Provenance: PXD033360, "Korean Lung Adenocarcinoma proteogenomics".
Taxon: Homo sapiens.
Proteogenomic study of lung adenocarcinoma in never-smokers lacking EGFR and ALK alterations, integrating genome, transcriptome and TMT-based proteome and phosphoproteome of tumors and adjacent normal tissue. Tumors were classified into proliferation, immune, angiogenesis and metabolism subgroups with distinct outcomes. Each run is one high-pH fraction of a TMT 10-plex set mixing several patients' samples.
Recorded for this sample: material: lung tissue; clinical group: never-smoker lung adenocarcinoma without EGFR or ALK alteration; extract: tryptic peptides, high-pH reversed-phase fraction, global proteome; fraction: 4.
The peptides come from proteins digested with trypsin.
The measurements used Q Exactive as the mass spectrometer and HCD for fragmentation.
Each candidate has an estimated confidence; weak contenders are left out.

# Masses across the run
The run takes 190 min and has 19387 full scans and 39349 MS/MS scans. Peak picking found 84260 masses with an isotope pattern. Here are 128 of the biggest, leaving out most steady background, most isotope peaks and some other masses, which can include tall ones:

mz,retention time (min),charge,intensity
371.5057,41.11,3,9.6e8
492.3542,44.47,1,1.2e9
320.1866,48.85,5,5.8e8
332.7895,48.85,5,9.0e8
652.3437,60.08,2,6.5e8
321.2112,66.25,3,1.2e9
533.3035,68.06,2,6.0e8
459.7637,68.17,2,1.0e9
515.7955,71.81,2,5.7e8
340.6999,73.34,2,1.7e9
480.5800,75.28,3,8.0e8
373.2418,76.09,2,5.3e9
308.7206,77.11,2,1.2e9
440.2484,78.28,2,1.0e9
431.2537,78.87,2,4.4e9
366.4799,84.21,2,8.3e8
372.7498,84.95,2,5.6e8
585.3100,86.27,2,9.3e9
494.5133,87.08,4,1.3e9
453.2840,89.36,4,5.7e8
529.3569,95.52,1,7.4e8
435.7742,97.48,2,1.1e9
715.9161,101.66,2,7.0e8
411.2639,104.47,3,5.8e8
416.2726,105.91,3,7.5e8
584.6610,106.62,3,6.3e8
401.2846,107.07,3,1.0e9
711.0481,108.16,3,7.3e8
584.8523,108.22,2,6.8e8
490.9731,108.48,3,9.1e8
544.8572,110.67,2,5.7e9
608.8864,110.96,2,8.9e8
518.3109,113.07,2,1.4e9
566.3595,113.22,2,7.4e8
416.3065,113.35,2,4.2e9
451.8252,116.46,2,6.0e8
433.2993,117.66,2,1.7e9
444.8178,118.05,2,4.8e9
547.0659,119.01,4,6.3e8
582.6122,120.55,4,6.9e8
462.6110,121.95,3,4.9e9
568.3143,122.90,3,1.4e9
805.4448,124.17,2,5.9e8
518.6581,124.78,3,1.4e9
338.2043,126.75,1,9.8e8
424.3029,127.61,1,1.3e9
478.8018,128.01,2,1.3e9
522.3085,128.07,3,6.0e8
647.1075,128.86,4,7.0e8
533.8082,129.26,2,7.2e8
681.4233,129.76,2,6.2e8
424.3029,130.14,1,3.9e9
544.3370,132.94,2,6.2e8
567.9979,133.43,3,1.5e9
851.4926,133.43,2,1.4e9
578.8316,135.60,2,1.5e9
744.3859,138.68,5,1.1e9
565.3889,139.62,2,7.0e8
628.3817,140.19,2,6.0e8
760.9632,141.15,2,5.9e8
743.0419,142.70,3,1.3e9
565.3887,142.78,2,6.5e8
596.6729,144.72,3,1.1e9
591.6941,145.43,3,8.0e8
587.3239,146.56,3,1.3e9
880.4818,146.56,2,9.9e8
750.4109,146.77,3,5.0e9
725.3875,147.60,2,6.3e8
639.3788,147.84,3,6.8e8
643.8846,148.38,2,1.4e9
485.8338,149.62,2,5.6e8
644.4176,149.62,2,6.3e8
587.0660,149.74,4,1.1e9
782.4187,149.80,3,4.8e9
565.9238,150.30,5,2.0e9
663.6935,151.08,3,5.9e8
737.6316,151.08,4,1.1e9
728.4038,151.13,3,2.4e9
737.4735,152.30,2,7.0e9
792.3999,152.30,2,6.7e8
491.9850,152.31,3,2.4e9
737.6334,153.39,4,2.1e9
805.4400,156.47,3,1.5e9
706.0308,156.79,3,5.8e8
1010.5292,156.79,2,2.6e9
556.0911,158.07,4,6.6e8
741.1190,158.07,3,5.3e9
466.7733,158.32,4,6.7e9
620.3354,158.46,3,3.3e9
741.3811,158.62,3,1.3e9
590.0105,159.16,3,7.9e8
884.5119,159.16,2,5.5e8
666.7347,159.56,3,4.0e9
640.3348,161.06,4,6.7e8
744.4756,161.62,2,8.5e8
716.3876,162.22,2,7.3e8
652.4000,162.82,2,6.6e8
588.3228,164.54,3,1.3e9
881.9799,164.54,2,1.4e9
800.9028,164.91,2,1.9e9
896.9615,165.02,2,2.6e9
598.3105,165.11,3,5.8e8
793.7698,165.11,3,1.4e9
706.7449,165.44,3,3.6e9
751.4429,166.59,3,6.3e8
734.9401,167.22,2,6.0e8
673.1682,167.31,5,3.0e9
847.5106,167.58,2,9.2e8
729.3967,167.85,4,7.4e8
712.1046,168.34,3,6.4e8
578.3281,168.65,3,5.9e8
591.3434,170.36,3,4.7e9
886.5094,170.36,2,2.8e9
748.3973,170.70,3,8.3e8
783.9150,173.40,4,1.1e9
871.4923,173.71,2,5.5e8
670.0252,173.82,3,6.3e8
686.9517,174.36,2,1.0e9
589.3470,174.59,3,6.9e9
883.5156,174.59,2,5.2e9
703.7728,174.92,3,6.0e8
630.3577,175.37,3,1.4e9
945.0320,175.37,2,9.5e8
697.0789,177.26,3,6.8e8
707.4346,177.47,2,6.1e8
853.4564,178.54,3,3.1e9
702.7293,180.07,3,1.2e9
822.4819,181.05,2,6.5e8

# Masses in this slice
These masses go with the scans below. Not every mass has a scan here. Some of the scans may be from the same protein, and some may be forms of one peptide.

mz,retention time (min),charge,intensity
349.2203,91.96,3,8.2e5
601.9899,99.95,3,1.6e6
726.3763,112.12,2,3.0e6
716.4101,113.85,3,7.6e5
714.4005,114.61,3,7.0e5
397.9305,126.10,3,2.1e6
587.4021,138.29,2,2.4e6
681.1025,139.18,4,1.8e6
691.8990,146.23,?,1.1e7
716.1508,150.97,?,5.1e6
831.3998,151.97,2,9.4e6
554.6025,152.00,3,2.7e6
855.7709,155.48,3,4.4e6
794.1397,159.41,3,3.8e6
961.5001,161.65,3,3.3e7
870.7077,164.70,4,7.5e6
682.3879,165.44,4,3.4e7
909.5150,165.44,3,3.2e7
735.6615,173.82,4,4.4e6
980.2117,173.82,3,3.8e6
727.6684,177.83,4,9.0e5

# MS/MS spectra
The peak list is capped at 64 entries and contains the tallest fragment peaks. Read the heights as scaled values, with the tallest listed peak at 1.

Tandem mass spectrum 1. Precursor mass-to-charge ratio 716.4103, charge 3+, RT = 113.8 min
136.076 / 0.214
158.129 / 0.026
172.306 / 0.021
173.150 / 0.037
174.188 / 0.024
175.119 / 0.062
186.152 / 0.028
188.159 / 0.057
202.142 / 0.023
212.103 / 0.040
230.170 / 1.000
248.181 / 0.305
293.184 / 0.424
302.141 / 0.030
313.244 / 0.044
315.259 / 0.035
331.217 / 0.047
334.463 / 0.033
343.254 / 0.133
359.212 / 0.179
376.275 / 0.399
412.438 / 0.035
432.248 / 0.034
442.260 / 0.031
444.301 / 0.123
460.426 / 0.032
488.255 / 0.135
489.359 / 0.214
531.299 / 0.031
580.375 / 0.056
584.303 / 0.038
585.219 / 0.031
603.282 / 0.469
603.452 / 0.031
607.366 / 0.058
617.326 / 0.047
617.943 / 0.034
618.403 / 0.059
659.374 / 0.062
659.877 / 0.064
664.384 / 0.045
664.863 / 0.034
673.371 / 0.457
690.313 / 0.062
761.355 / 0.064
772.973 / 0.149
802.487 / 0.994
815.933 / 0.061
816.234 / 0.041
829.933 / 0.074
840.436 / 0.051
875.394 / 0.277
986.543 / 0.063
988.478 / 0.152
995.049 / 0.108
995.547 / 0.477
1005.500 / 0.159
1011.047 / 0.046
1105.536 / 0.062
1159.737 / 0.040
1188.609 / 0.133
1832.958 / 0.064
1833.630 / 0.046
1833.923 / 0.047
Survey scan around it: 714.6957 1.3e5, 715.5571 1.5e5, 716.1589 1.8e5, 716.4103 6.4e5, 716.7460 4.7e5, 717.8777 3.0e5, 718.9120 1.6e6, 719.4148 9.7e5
Peptide call: (+229.16)-EEDSANLK(+229.16)PSELK(+229.16), probability 99%
Protein: CD2-associated protein (CD2AP, Q9Y5K6)
Peak labels:
376.28,y1 +K(+229.16)
489.36,y2 +L
618.40,y3 +E
802.49,y5 +PS
1159.74,y6 +K(+229.16)
580.38,y6²⁺
772.97,y10²⁺
359.21,b1 +(+229.16)-E
488.26,b2 +E
603.28,b3 +D
690.31,b4 +S
761.36,b5 +A
875.39,b6 +N
988.48,b7 +L
673.37,b8²⁺ +K(+229.16)
829.93,b11²⁺ +PSE
664.86,b8-NH3²⁺
331.22,a1
230.17,whole tag

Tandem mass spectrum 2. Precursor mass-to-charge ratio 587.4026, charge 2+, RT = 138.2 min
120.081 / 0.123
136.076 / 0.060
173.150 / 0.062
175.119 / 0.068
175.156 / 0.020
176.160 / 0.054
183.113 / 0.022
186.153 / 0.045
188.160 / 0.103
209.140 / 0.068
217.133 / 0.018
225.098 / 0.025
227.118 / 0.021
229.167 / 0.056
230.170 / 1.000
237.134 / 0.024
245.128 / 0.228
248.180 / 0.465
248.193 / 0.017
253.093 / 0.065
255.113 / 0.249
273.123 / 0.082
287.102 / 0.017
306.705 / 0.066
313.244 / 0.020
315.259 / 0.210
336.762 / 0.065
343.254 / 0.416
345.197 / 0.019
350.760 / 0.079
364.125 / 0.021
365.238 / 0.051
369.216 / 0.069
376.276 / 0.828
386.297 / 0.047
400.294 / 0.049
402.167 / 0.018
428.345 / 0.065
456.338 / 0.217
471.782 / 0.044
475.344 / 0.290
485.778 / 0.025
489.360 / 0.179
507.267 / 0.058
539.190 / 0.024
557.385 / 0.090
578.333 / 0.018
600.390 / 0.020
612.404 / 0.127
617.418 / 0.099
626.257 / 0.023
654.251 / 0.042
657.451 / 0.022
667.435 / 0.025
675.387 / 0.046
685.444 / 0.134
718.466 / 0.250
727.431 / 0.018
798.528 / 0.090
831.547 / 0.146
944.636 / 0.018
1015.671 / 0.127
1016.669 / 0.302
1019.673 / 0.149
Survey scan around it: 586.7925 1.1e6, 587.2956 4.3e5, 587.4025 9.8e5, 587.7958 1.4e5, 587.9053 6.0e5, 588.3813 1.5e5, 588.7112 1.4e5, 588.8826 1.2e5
Peptide call: (+229.16)-LITAGIK(+229.16), probability 60%
Protein: Echinoderm microtubule-associated protein-like 5 (EML5, Q05BV3), if the peptide is right
Peak labels:
376.28,y1 +K(+229.16)
489.36,y2 +I
617.42,y4 +AG
718.47,y5 +T
831.55,y6 +I
343.25,b1 +(+229.16)-L
456.34,b2 +I
557.39,b3 +T
685.44,b5 +AG
798.53,b6 +I
600.39,y4-NH3
667.44,b5-H2O
315.26,a1
428.35,a2
657.45,a5
230.17,whole tag

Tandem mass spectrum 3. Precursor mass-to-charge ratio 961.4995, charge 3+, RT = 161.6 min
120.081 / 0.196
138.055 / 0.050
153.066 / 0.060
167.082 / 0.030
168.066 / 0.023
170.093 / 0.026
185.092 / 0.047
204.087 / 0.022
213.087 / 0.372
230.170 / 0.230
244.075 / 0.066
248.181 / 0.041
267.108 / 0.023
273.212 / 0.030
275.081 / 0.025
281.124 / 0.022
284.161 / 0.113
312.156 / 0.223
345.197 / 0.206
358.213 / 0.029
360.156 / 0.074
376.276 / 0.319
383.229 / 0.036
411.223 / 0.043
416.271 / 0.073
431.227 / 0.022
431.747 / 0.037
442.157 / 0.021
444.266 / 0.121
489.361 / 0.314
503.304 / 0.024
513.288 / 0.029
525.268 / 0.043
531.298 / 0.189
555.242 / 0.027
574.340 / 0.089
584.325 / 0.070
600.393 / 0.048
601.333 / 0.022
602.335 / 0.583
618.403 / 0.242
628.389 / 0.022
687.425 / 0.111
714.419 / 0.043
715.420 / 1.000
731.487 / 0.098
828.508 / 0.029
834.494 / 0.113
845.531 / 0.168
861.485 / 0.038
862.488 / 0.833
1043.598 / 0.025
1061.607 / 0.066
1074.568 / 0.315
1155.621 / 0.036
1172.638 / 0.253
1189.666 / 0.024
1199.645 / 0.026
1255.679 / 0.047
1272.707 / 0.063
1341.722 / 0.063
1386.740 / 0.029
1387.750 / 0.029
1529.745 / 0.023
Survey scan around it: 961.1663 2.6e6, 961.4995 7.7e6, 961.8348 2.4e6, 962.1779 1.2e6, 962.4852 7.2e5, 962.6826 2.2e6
Peptide call: (+229.16)-DVSALFPDVVNC(+57.02)M(+15.99)QTDNLELK(+229.16), probability 90%
Protein: AP-1 complex subunit beta-1 (AP1B1, Q10567)
Peak labels:
376.28,y1 +K(+229.16)
489.36,y2 +L
618.40,y3 +E
731.49,y4 +L
845.53,y5 +N
1061.61,y7 +TD
1189.67,y8 +Q
345.20,b1 +(+229.16)-D
444.27,b2 +V
531.30,b3 +S
602.34,b4 +A
715.42,b5 +L
862.49,b6 +F
1074.57,b8 +PD
1272.71,b10 +VV
1386.74,b11 +N
600.39,y3-H2O
828.51,y5-NH3
1043.60,y7-H2O
1172.64,y8-NH3
513.29,b3-H2O
584.33,b4-H2O
1155.62,b9-H2O
1529.75,b12-NH3
416.27,a2
503.30,a3
574.34,a4
687.43,a5
834.49,a6
185.09,internal PD-CO
213.09,internal PD
275.08,internal NC(+57.02)
312.16,internal PDV
358.21,internal LFP
360.16,internal FPD
411.22,internal PDVV
525.27,internal PDVVN
120.08,Imm-F
230.17,whole tag
1387.75,b11 iso1

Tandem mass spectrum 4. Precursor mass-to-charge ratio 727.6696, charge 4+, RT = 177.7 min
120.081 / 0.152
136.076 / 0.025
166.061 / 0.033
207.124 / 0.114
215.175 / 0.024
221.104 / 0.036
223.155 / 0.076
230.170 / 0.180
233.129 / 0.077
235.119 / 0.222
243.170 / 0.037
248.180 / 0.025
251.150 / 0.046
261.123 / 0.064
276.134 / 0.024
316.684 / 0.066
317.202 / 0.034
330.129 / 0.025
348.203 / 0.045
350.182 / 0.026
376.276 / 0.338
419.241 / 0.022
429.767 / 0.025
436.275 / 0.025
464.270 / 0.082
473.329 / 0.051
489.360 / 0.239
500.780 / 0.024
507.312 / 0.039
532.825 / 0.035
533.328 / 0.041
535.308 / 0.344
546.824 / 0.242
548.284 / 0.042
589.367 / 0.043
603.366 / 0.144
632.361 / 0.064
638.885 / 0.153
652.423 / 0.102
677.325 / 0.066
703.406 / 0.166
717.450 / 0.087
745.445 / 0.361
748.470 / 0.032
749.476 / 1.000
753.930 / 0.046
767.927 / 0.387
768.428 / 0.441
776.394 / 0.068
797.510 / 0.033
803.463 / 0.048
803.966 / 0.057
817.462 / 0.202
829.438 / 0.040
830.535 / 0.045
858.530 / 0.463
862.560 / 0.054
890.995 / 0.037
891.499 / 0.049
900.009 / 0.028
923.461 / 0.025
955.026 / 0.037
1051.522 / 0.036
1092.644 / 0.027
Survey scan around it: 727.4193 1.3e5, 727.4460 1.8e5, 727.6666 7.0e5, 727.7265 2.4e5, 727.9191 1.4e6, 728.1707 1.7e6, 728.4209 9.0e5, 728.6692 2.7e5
Peptide call: (+229.16)-SFAPILPHLAEEVFQHIPYIK(+229.16), probability 99%
Protein: Isoleucine--tRNA ligase, mitochondrial (IARS2, Q9NSE4)
Peak labels:
376.28,y1 +K(+229.16)
489.36,y2 +I
652.42,y3 +Y
749.48,y4 +P
862.56,y5 +I
317.20,b1 +(+229.16)-S
464.27,b2 +F
535.31,b3 +A
632.36,b4 +P
745.45,b5 +I
858.53,b6 +L
1092.64,b8 +PH
546.82,b8²⁺
603.37,b9²⁺ +L
638.89,b10²⁺ +A
703.41,b11²⁺ +E
767.93,b12²⁺ +E
817.46,b13²⁺ +V
891.00,b14²⁺ +F
955.03,b15²⁺ +Q
900.01,y13-NH3²⁺
436.28,a2
507.31,a3
717.45,a5
830.54,a6
207.12,internal PH-CO
223.16,internal HL-CO
233.13,internal PY-CO
235.12,internal PH
251.15,internal HL
261.12,internal PY
276.13,internal FQ
330.13,internal AEE
348.20,internal LPH
419.24,internal PHLA
548.28,internal PHLAE
677.33,internal PHLAEE
120.08,Imm-F
136.08,Imm-Y
230.17,whole tag
768.43,b12²⁺ iso1
891.50,b14²⁺ iso1

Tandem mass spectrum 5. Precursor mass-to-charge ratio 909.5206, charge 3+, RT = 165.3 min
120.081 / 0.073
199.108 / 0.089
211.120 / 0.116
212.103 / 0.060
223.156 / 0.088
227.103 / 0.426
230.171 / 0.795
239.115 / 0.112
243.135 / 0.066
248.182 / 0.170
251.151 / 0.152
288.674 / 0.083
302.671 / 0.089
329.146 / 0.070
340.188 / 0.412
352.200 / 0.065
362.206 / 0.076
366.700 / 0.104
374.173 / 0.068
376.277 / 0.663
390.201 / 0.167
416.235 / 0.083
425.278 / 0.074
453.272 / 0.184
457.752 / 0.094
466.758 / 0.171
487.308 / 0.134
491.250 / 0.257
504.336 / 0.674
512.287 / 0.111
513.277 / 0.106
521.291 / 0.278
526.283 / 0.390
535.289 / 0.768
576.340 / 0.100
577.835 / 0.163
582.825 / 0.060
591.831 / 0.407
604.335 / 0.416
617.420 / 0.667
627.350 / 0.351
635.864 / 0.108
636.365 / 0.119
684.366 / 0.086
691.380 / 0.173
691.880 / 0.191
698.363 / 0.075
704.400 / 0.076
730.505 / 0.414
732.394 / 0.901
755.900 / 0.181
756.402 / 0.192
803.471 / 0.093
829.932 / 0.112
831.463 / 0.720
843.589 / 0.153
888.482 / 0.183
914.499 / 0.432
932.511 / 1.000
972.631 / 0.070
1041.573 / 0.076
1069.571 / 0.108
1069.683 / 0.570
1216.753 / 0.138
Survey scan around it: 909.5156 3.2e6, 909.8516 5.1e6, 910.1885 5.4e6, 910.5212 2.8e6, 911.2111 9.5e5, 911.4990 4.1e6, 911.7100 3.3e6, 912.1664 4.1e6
Peptide call: (+229.16)-C(+57.02)TIQVTHLAQEFPEIIIQK(+229.16), probability 90%
Protein: Platelet endothelial cell adhesion molecule (PECAM1, P16284)
Peak labels:
376.28,y1 +K(+229.16)
504.34,y2 +Q
617.42,y3 +I
730.51,y4 +I
843.59,y5 +I
972.63,y6 +E
1069.68,y7 +P
1216.75,y8 +F
390.20,b1 +(+229.16)-C(+57.02)
491.25,b2 +T
604.34,b3 +I
732.39,b4 +Q
831.46,b5 +V
932.51,b6 +T
1069.57,b7 +H
535.29,b7²⁺
591.83,b8²⁺ +L
627.35,b9²⁺ +A
691.38,b10²⁺ +Q
755.90,b11²⁺ +E
487.31,y2-NH3
914.50,b6-H2O
526.28,b7-H2O²⁺
582.83,b8-H2O²⁺
362.21,a1
576.34,a3
704.40,a4
803.47,a5
1041.57,a7
199.11,internal PE-CO
211.12,internal TH-CO
223.16,internal HL-CO
227.10,internal PE
239.12,internal TH
243.14,internal EI
251.15,internal HL
329.15,internal AQE
340.19,internal PEI
352.20,internal THL
374.17,internal EFP
453.27,internal PEII
120.08,Imm-F
230.17,whole tag
691.88,b10²⁺ iso1
756.40,b11²⁺ iso1

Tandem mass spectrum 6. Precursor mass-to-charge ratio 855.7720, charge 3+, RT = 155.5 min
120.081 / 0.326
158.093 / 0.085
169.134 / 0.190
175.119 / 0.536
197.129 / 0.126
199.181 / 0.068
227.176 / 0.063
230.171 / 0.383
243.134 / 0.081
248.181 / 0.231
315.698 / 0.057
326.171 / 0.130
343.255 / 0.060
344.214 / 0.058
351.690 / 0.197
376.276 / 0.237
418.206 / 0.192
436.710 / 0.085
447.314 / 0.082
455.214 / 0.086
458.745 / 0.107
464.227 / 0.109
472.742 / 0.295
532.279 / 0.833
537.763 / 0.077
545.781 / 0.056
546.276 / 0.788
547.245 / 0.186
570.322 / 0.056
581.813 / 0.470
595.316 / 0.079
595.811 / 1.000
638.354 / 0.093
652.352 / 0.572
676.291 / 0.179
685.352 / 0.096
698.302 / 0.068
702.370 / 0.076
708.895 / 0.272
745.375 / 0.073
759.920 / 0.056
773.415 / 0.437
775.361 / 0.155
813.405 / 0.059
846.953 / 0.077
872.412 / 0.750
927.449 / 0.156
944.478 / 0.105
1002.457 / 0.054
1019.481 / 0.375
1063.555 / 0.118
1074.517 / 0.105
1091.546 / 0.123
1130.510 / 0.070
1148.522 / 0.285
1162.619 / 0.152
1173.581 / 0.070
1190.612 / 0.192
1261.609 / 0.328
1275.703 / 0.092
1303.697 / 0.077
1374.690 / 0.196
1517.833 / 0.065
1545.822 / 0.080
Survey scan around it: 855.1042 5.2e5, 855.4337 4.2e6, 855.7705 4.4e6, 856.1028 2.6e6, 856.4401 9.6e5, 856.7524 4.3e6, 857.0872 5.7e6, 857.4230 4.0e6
Peptide call: (+229.16)-NSRDQNFVILEFPVEEQDR at M+1, probability 99%
Protein: Platelet endothelial cell adhesion molecule (PECAM1, P16284)
Peak labels:
175.12,y1 +R
418.21,y3 +QD
547.25,y4 +E
676.29,y5 +E
775.36,y6 +V
872.41,y7 +P
436.71,y7²⁺
1019.48,y8 +F
1148.52,y9 +E
1261.61,y10 +L
1374.69,y11 +I
344.21,b1 +(+229.16)-N
702.37,b4 +SRD
351.69,b4²⁺
944.48,b6 +QN
472.74,b6²⁺
1091.55,b7 +F
546.28,b7²⁺
1190.61,b8 +V
595.81,b8²⁺
1303.70,b9 +I
652.35,b9²⁺
708.90,b10²⁺ +L
1545.82,b11 +E
773.42,b11²⁺
846.95,b12²⁺ +F
158.09,y1-NH3
1002.46,y8-NH3
1130.51,y9-H2O
570.32,b3-NH3
685.35,b4-NH3
813.41,b5-NH3
927.45,b6-NH3
464.23,b6-NH3²⁺
1074.52,b7-NH3
537.76,b7-NH3²⁺
1173.58,b8-NH3
1063.56,a7
1162.62,a8
1275.70,a9
1517.83,a11
169.13,internal PV-CO
197.13,internal PV
199.18,internal IL-CO
227.18,internal IL
243.13,internal LE
326.17,internal PVE
455.21,internal PVEE
698.30,internal PVEEQD
120.08,Imm-F
230.17,whole tag

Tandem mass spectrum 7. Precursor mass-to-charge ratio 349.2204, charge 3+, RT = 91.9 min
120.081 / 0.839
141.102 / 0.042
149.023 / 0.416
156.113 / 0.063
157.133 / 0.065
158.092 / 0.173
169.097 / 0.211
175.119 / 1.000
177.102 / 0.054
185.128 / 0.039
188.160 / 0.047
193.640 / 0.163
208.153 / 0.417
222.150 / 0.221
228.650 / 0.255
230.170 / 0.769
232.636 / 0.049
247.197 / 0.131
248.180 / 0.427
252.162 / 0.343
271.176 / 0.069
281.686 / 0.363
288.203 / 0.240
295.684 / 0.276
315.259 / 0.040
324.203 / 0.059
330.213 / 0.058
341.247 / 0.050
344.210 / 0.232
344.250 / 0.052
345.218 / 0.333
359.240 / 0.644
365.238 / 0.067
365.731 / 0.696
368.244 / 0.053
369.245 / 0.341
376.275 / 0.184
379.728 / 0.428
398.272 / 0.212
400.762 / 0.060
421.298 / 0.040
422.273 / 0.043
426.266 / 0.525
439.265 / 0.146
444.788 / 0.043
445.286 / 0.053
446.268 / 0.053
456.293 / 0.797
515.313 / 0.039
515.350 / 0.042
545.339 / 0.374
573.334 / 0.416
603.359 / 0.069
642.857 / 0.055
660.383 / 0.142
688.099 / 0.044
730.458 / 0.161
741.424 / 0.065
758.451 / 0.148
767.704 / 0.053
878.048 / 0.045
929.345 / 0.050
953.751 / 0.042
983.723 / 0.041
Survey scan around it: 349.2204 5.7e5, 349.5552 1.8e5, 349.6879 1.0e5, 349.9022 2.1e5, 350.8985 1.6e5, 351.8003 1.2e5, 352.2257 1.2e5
Peptide call: (+229.16)-RGFPAIR, probability 99%
Protein: Leucine-rich repeat serine/threonine-protein kinase 2 (LRRK2, Q5S007)
Peak labels:
175.12,y1 +R
288.20,y2 +I
359.24,y3 +A
456.29,y4 +P
228.65,y4²⁺
603.36,y5 +F
660.38,y6 +G
193.64,b1²⁺ +(+229.16)-R
222.15,b2²⁺ +G
295.68,b3²⁺ +F
344.21,b4²⁺ +P
758.45,b5 +A
379.73,b5²⁺
158.09,y1-NH3
271.18,y2-NH3
439.27,y4-NH3
426.27,b2-NH3
573.33,b3-NH3
741.42,b5-NH3
730.46,a5
141.10,internal PA-CO
157.13,internal AI-CO
169.10,internal PA
185.13,internal AI
120.08,Imm-F
230.17,whole tag

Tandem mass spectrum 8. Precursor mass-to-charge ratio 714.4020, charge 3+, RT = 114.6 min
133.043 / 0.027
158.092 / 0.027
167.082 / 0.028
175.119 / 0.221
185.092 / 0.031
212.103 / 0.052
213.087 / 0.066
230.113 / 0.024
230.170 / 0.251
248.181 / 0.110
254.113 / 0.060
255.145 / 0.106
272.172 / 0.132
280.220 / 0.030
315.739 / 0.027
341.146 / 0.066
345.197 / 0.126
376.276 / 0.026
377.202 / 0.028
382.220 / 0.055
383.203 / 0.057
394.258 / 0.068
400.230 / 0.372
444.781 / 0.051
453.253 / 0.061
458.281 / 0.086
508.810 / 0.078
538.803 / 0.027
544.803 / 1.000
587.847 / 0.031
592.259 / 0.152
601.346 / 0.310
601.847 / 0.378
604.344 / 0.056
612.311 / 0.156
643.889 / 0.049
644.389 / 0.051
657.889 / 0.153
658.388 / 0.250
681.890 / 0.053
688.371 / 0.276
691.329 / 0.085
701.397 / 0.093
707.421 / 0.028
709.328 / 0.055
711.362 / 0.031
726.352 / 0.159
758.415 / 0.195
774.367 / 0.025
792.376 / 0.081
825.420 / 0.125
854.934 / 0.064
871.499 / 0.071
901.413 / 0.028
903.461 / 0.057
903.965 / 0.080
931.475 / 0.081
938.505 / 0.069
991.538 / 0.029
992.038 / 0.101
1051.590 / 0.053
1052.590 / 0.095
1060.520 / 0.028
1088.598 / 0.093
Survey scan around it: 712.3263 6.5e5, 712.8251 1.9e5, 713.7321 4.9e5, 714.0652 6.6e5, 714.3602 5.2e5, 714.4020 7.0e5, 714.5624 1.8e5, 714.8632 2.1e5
Peptide call: (+229.16)-K(+229.16)AEEGDLLVNPDQPR at M+2, probability 99%
Protein: Leucine-rich repeat serine/threonine-protein kinase 2 (LRRK2, Q5S007)
Peak labels:
175.12,y1 +R
272.17,y2 +P
400.23,y3 +Q
612.31,y5 +PD
726.35,y6 +N
825.42,y7 +V
938.51,y8 +L
1051.59,y9 +L
394.26,b3²⁺ +(+229.16)-K(+229.16)AE
1088.60,b6 +EGD
544.80,b6²⁺
601.35,b7²⁺ +L
657.89,b8²⁺ +L
707.42,b9²⁺ +V
158.09,y1-NH3
255.15,y2-NH3
382.22,y3-H2O
383.20,y3-NH3
709.33,y6-NH3
185.09,internal PD-CO
212.10,internal NP
213.09,internal PD
341.15,internal PDQ
230.17,whole tag
601.85,b7²⁺ iso1
658.39,b8²⁺ iso1
1052.59,y9 iso1

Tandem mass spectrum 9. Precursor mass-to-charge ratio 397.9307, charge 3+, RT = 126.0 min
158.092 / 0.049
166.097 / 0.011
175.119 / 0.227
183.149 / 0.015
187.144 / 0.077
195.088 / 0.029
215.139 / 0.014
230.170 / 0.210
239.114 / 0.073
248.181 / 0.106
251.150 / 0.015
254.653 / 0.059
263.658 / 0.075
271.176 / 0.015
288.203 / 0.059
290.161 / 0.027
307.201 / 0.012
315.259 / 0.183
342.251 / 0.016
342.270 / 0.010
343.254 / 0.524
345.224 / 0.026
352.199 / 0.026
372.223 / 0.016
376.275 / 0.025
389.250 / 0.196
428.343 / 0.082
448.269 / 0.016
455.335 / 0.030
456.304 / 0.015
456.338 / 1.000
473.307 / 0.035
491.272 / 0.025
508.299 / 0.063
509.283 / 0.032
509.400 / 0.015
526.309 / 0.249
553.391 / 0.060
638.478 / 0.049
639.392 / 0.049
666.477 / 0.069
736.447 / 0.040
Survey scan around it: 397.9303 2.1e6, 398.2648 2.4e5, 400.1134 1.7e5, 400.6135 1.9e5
Peptide call: (+229.16)-LLPIHTLR, probability 99%
Protein: InaD-like protein (PATJ, Q8NI35)
Peak labels:
175.12,y1 +R
288.20,y2 +L
389.25,y3 +T
526.31,y4 +H
263.66,y4²⁺
639.39,y5 +I
736.45,y6 +P
343.25,b1 +(+229.16)-L
456.34,b2 +L
553.39,b3 +P
666.48,b4 +I
158.09,y1-NH3
271.18,y2-NH3
372.22,y3-NH3
508.30,y4-H2O
509.28,y4-NH3
254.65,y4-H2O²⁺
315.26,a1
428.34,a2
638.48,a4
187.14,internal TL-CO
215.14,internal TL
239.11,internal HT
251.15,internal IH
352.20,internal IHT
230.17,whole tag

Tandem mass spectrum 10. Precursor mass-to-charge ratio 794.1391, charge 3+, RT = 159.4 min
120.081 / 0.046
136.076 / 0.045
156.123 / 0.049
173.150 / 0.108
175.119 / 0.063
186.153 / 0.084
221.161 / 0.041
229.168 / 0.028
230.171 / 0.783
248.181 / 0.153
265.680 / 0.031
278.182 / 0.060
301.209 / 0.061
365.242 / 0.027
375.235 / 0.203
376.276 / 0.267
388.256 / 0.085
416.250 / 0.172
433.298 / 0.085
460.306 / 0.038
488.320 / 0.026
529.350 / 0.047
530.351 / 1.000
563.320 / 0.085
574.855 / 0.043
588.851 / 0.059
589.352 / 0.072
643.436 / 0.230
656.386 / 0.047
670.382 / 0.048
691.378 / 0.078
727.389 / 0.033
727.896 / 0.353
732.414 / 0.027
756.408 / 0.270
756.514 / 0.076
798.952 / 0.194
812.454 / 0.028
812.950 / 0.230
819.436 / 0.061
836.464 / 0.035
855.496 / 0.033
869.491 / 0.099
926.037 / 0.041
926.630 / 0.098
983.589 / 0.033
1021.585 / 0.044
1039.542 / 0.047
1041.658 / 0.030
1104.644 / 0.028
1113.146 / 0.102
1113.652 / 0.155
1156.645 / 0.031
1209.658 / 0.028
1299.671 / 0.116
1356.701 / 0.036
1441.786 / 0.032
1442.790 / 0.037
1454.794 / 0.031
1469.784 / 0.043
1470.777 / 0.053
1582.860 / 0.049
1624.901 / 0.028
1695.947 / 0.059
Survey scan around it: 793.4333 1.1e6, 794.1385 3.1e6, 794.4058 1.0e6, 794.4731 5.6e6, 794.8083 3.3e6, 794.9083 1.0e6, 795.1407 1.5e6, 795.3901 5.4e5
Peptide call: (+229.16)-WFQQK(+229.16)YDGIILPGK(+229.16), probability 99%
Protein: Large ribosomal subunit protein uL5 (RPL11, P62913)
Peak labels:
376.28,y1 +K(+229.16)
433.30,y2 +G
530.35,y3 +P
265.68,y3²⁺
643.44,y4 +L
756.51,y5 +I
926.63,y7 +GI
1041.66,y8 +D
416.25,b1 +(+229.16)-W
563.32,b2 +F
691.38,b3 +Q
819.44,b4 +Q
588.85,b5²⁺ +K(+229.16)
670.38,b6²⁺ +Y
1454.79,b7 +D
727.90,b7²⁺
756.41,b8²⁺ +G
1624.90,b9 +I
812.95,b9²⁺
869.49,b10²⁺ +I
926.04,b11²⁺ +L
388.26,a1
120.08,Imm-F
136.08,Imm-Y
230.17,whole tag
589.35,b5²⁺ iso1

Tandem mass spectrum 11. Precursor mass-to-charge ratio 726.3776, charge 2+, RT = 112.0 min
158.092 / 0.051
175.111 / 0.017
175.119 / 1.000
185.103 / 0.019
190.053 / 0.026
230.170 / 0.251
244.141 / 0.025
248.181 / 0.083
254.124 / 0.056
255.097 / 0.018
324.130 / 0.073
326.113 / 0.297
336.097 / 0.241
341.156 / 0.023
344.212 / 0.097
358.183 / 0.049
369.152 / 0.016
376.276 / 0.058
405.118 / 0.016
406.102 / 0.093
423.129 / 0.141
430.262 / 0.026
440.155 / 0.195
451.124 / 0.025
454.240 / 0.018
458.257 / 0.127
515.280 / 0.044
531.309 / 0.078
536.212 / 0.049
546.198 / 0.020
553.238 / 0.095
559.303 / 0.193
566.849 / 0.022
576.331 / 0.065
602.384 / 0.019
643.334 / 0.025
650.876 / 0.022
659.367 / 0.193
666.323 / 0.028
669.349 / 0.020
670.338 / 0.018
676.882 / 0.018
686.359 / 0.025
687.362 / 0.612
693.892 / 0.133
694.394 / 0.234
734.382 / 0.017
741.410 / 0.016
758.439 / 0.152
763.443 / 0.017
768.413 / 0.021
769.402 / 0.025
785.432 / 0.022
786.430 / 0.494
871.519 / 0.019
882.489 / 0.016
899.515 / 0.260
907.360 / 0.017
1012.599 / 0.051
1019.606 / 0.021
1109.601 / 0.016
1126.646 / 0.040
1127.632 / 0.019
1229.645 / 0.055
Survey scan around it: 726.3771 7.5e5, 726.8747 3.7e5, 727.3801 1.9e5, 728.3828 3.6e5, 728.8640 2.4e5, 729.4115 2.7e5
Peptide call: (+229.16)-NNTQVLINC(+47.98)R, probability 90%
Protein: Small nuclear ribonucleoprotein Sm D2 (SNRPD2, P62316)
Peak labels:
175.12,y1 +R
326.11,y2 +C(+47.98)
440.16,y3 +N
553.24,y4 +I
666.32,y5 +L
344.21,b1 +(+229.16)-N
458.26,b2 +N
559.30,b3 +T
687.36,b4 +Q
786.43,b5 +V
899.52,b6 +L
1012.60,b7 +I
1126.65,b8 +N
158.09,y1-NH3
423.13,y3-NH3
536.21,y4-NH3
669.35,b4-H2O
670.34,b4-NH3
768.41,b5-H2O
769.40,b5-NH3
882.49,b6-NH3
430.26,a2
531.31,a3
659.37,a4
758.44,a5
871.52,a6
230.17,whole tag

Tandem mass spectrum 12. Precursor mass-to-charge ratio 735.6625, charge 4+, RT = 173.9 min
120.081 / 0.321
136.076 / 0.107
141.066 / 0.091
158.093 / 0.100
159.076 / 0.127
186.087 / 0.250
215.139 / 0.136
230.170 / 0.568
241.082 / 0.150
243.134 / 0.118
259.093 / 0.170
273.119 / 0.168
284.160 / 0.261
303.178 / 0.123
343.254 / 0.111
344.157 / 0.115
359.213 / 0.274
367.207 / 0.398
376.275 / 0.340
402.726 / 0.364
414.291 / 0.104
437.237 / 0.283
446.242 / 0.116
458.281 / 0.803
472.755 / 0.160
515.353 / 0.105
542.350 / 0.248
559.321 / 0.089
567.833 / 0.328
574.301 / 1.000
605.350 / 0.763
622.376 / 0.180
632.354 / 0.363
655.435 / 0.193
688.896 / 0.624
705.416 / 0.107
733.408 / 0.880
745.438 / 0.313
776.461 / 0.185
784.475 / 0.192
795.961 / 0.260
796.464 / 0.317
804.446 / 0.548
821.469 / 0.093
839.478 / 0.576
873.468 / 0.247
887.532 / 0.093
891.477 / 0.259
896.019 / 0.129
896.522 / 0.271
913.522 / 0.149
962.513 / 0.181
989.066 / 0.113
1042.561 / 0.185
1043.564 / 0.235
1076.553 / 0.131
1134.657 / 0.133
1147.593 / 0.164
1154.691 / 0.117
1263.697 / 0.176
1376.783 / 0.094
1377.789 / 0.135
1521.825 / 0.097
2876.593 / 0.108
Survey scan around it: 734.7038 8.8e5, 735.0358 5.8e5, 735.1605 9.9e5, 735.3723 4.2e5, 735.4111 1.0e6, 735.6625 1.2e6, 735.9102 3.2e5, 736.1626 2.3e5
Peptide call: (+229.16)-EVFQASANALSTLLEQNVNFRK(+229.16) at M+2, probability 99%
Protein: Leucine-rich repeat serine/threonine-protein kinase 2 (LRRK2, Q5S007)
Peak labels:
376.28,y1 +K(+229.16)
1134.66,y7
567.83,y7²⁺
1263.70,y8 +E
632.35,y8²⁺
1376.78,y9 +L
688.90,y9²⁺
745.44,y10²⁺ +L
795.96,y11²⁺ +T
839.48,y12²⁺ +S
896.02,y13²⁺ +L
359.21,b1 +(+229.16)-E
458.28,b2 +V
605.35,b3 +F
733.41,b4 +Q
804.45,b5 +A
891.48,b6 +S
962.51,b7 +A
1076.55,b8 +N
1147.59,b9 +A
515.35,y2-NH3
776.46,y4-NH3
559.32,y7-NH3²⁺
873.47,b6-H2O
705.42,a4
141.07,internal AS-H2O
158.09,internal AN-CO
159.08,internal AS
186.09,internal AN
215.14,internal TL
243.13,internal LE
273.12,internal SAN
344.16,internal ASAN
446.24,internal VFQA
120.08,Imm-F
230.17,whole tag
796.46,y11²⁺ iso1
896.52,y13²⁺ iso1
1377.79,y9 iso1

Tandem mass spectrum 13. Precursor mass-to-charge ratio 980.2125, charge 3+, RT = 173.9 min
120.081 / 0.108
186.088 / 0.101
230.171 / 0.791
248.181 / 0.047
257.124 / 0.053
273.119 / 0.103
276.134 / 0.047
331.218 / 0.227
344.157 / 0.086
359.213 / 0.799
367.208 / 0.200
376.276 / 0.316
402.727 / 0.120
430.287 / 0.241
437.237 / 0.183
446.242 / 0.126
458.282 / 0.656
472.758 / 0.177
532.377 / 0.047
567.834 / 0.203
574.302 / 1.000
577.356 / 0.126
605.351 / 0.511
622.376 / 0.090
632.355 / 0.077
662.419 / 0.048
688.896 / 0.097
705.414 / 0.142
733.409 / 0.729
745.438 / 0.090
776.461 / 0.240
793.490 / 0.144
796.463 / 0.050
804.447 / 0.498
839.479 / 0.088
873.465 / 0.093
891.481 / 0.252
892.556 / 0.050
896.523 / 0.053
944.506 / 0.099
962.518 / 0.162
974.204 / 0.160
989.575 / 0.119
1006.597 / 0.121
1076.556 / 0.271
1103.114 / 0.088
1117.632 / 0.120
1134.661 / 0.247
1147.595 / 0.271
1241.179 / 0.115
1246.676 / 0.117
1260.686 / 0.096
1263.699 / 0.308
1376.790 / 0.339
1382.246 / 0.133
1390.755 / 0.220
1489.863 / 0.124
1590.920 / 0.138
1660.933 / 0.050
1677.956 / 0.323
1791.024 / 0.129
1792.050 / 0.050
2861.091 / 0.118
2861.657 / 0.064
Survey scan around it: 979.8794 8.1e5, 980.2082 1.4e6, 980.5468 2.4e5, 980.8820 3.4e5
Peptide call: (+229.16)-EVFQASANALSTLLEQNVNFRK(+229.16) at M+1, probability 99%
Protein: Leucine-rich repeat serine/threonine-protein kinase 2 (LRRK2, Q5S007)
Peak labels:
376.28,y1 +K(+229.16)
532.38,y2 +R
793.49,y4 +NF
892.56,y5 +V
1006.60,y6 +N
1134.66,y7 +Q
567.83,y7²⁺
1263.70,y8 +E
632.36,y8²⁺
1376.79,y9 +L
688.90,y9²⁺
1489.86,y10 +L
745.44,y10²⁺
1590.92,y11 +T
1677.96,y12 +S
839.48,y12²⁺
1791.02,y13 +L
1103.11,y18²⁺
359.21,b1 +(+229.16)-E
458.28,b2 +V
605.35,b3 +F
733.41,b4 +Q
804.45,b5 +A
891.48,b6 +S
962.52,b7 +A
1076.56,b8 +N
1147.60,b9 +A
1260.69,b10 +L
662.42,y3-NH3
776.46,y4-NH3
989.58,y6-NH3
1117.63,y7-NH3
1246.68,y8-NH3
1660.93,y12-NH3
873.47,b6-H2O
944.51,b7-H2O
331.22,a1
430.29,a2
577.36,a3
705.41,a4
974.20,precursor-NH3³⁺
186.09,internal AN
257.12,internal ANA
273.12,internal SAN
276.13,internal FQ
344.16,internal ASAN
446.24,internal VFQA
120.08,Imm-F
230.17,whole tag

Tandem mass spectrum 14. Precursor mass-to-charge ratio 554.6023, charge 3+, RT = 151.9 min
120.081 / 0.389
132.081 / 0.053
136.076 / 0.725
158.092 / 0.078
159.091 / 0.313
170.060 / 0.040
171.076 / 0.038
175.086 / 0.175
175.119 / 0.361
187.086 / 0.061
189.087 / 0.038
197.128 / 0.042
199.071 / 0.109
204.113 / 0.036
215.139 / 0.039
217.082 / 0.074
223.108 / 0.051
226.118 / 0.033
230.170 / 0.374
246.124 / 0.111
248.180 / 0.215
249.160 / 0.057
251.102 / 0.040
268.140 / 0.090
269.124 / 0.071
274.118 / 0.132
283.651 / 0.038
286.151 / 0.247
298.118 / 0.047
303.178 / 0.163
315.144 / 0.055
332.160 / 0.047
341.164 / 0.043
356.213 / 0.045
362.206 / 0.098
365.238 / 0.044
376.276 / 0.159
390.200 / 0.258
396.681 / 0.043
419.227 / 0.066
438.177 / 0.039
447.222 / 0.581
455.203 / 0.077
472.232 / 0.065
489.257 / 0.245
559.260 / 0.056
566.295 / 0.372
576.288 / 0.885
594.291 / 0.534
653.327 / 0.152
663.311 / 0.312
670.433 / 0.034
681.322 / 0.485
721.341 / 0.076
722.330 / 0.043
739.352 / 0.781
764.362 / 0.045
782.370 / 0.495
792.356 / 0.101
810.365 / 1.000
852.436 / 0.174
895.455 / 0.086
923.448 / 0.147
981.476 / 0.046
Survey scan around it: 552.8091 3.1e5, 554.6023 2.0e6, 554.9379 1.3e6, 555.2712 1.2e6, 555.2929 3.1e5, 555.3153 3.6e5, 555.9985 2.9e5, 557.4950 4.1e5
Peptide call: (+229.16)-C(+57.02)GFSELYSWQR, probability 99%
Protein: Isoleucine--tRNA ligase, mitochondrial (IARS2, Q9NSE4)
Peak labels:
175.12,y1 +R
303.18,y2 +Q
489.26,y3 +W
576.29,y4 +S
739.35,y5 +Y
852.44,y6 +L
981.48,y7 +E
390.20,b1 +(+229.16)-C(+57.02)
447.22,b2 +G
594.29,b3 +F
681.32,b4 +S
810.37,b5 +E
923.45,b6 +L
158.09,y1-NH3
286.15,y2-NH3
472.23,y3-NH3
559.26,y4-NH3
721.34,y5-H2O
722.33,y5-NH3
663.31,b4-H2O
792.36,b5-H2O
362.21,a1
419.23,a2
566.30,a3
653.33,a4
782.37,a5
895.46,a6
189.09,internal SE-CO
199.07,internal SE-H2O
217.08,internal SE
223.11,internal YS-CO
246.12,internal SW-CO
251.10,internal YS
274.12,internal SW
315.14,internal WQ
120.08,Imm-F
136.08,Imm-Y
159.09,Imm-W
230.17,whole tag

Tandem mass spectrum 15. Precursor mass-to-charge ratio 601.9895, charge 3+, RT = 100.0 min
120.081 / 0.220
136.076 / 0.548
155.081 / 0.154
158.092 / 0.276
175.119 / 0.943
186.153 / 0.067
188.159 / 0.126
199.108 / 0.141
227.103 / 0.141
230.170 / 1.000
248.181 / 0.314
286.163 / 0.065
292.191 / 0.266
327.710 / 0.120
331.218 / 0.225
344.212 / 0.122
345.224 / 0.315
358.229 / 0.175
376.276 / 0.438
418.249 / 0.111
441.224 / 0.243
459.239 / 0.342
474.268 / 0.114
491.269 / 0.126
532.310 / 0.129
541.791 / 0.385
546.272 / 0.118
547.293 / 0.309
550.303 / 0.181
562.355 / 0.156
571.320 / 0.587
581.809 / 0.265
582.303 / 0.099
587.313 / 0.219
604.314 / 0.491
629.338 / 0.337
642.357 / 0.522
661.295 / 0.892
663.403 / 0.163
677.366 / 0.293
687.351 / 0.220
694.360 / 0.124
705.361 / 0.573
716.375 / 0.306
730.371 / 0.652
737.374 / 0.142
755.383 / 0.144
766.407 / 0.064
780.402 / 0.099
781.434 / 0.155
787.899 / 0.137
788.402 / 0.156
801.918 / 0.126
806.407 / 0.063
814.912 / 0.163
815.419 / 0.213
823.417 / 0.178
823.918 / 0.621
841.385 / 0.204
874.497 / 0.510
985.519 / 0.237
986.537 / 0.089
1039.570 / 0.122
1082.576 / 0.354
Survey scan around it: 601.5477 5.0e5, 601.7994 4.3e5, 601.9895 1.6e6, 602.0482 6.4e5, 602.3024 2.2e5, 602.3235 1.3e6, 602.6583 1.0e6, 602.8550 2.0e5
Peptide call: (+229.16)-TSEGTPGFRAPEVAR, probability 99%
Protein: Leucine-rich repeat serine/threonine-protein kinase 2 (LRRK2, Q5S007)
Peak labels:
175.12,y1 +R
345.22,y3 +VA
474.27,y4 +E
571.32,y5 +P
286.16,y5²⁺
642.36,y6 +A
550.30,y10²⁺
629.34,y12²⁺ +GT
737.37,y14²⁺ +SE
331.22,b1 +(+229.16)-T
418.25,b2 +S
547.29,b3 +E
604.31,b4 +G
705.36,b5 +T
581.81,b9²⁺
730.37,b12²⁺ +APE
815.42,b14²⁺ +VA
158.09,y1-NH3
781.43,y7-NH3
985.52,y9-NH3
1082.58,y10-NH3
541.79,y10-NH3²⁺
687.35,b5-H2O
677.37,a5
155.08,internal PG
199.11,internal TP
227.10,internal PE
120.08,Imm-F
230.17,whole tag
Probably mixed in: (+229.16)-NDSDPTYGQQGHPNTWK(+229.16) [z=4] - y1 376.28, b2 459.24, b3 546.27, y2 562.36, b4 661.30, y3 663.40, y5 874.50

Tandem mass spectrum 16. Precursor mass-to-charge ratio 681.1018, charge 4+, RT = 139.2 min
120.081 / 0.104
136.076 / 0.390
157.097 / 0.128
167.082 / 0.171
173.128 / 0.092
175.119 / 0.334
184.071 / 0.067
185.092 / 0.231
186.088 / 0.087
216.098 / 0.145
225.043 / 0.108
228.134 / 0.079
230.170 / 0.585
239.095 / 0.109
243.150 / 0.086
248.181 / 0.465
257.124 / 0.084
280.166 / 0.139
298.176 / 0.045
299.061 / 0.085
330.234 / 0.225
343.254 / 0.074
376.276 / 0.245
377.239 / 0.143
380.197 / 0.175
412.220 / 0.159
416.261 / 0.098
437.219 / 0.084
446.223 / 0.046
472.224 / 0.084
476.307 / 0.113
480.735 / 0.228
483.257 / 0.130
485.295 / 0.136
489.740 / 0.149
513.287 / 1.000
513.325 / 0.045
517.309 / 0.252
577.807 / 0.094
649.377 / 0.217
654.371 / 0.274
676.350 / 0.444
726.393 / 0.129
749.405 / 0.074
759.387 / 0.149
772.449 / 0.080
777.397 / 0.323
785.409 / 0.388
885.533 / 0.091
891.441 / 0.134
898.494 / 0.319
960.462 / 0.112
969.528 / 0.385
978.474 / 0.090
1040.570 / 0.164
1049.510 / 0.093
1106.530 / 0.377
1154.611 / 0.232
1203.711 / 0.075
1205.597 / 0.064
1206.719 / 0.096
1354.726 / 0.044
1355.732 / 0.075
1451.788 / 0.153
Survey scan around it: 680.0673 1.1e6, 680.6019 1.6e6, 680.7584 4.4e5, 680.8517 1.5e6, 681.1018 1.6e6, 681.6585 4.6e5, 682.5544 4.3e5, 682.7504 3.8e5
Peptide call: (+229.16)-M(+15.99)AEYTNSAGVPSLNAALMHTLQR at M+1, probability 95%
Protein: Golgi SNAP receptor complex member 1 (GOSR1, O95249)
Peak labels:
175.12,y1 +R
416.26,y3 +LQ
517.31,y4 +T
654.37,y5 +H
785.41,y6 +M
898.49,y7 +L
969.53,y8 +A
1040.57,y9 +A
1154.61,y10 +N
577.81,y10²⁺
1354.73,y12 +SL
1451.79,y13 +P
726.39,y13²⁺
513.29,b3-CH4SO
777.40,b5-CH4SO
891.44,b6-CH4SO
978.47,b7-CH4SO
1049.51,b8-CH4SO
1106.53,b9-CH4SO
1205.60,b10-CH4SO
676.35,precursor-H2O⁴⁺
216.10,internal SAG
228.13,internal AGV
257.12,internal NAA
280.17,internal PSL-H2O
298.18,internal PSL
412.22,internal PSLN
483.26,internal PSLNA
136.08,Imm-Y
230.17,whole tag
1355.73,y12 iso1

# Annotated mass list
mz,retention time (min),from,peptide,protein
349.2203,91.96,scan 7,(+229.16)-RGFPAIR,LRRK2
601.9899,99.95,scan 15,(+229.16)-TSEGTPGFRAPEVAR,LRRK2
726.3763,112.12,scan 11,(+229.16)-NNTQVLINC(+47.98)R,SNRPD2
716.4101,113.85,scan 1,(+229.16)-EEDSANLK(+229.16)PSELK(+229.16),CD2AP
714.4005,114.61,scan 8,(+229.16)-K(+229.16)AEEGDLLVNPDQPR at M+2,LRRK2
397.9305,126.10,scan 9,(+229.16)-LLPIHTLR,PATJ
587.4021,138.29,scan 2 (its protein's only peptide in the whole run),(+229.16)-LITAGIK(+229.16) (uncertain),"EML5, if the peptide is right (rests on one peptide)"
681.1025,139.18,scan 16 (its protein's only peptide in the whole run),(+229.16)-M(+15.99)AEYTNSAGVPSLNAALMHTLQR at M+1,GOSR1 (rests on one peptide)
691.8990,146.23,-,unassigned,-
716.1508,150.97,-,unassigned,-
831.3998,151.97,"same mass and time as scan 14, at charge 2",(+229.16)-C(+57.02)GFSELYSWQR,IARS2
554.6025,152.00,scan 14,(+229.16)-C(+57.02)GFSELYSWQR,IARS2
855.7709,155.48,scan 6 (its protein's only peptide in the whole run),(+229.16)-NSRDQNFVILEFPVEEQDR at M+1,PECAM1 (rests on one peptide)
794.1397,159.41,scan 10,(+229.16)-WFQQK(+229.16)YDGIILPGK(+229.16),RPL11
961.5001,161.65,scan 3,(+229.16)-DVSALFPDVVNC(+57.02)M(+15.99)QTDNLELK(+229.16),AP1B1
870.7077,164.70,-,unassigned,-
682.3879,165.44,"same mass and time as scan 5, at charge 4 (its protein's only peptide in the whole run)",(+229.16)-C(+57.02)TIQVTHLAQEFPEIIIQK(+229.16),PECAM1 (rests on one peptide)
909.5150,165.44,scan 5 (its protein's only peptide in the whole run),(+229.16)-C(+57.02)TIQVTHLAQEFPEIIIQK(+229.16),PECAM1 (rests on one peptide)
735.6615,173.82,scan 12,(+229.16)-EVFQASANALSTLLEQNVNFRK(+229.16) at M+2,LRRK2
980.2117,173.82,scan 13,(+229.16)-EVFQASANALSTLLEQNVNFRK(+229.16) at M+1,LRRK2
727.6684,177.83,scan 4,(+229.16)-SFAPILPHLAEEVFQHIPYIK(+229.16),IARS2

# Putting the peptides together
- Scans 4 and 14: 2 peptides of Isoleucine--tRNA ligase, mitochondrial (IARS2, Q9NSE4). These scans cover residues 91-101 and 833-853 of its 1012 residues.
- Scans 5 and 6: 2 peptides of Platelet endothelial cell adhesion molecule (PECAM1, P16284). These scans cover residues 182-200 and 256-274 of its 738 residues.
- Scans 7, 8, 12, 13 and 15: 4 peptides of Leucine-rich repeat serine/threonine-protein kinase 2 (LRRK2, Q5S007). These scans cover residues 413-434, 1477-1483, 1833-1847 and 2031-2045 of its 2527 residues.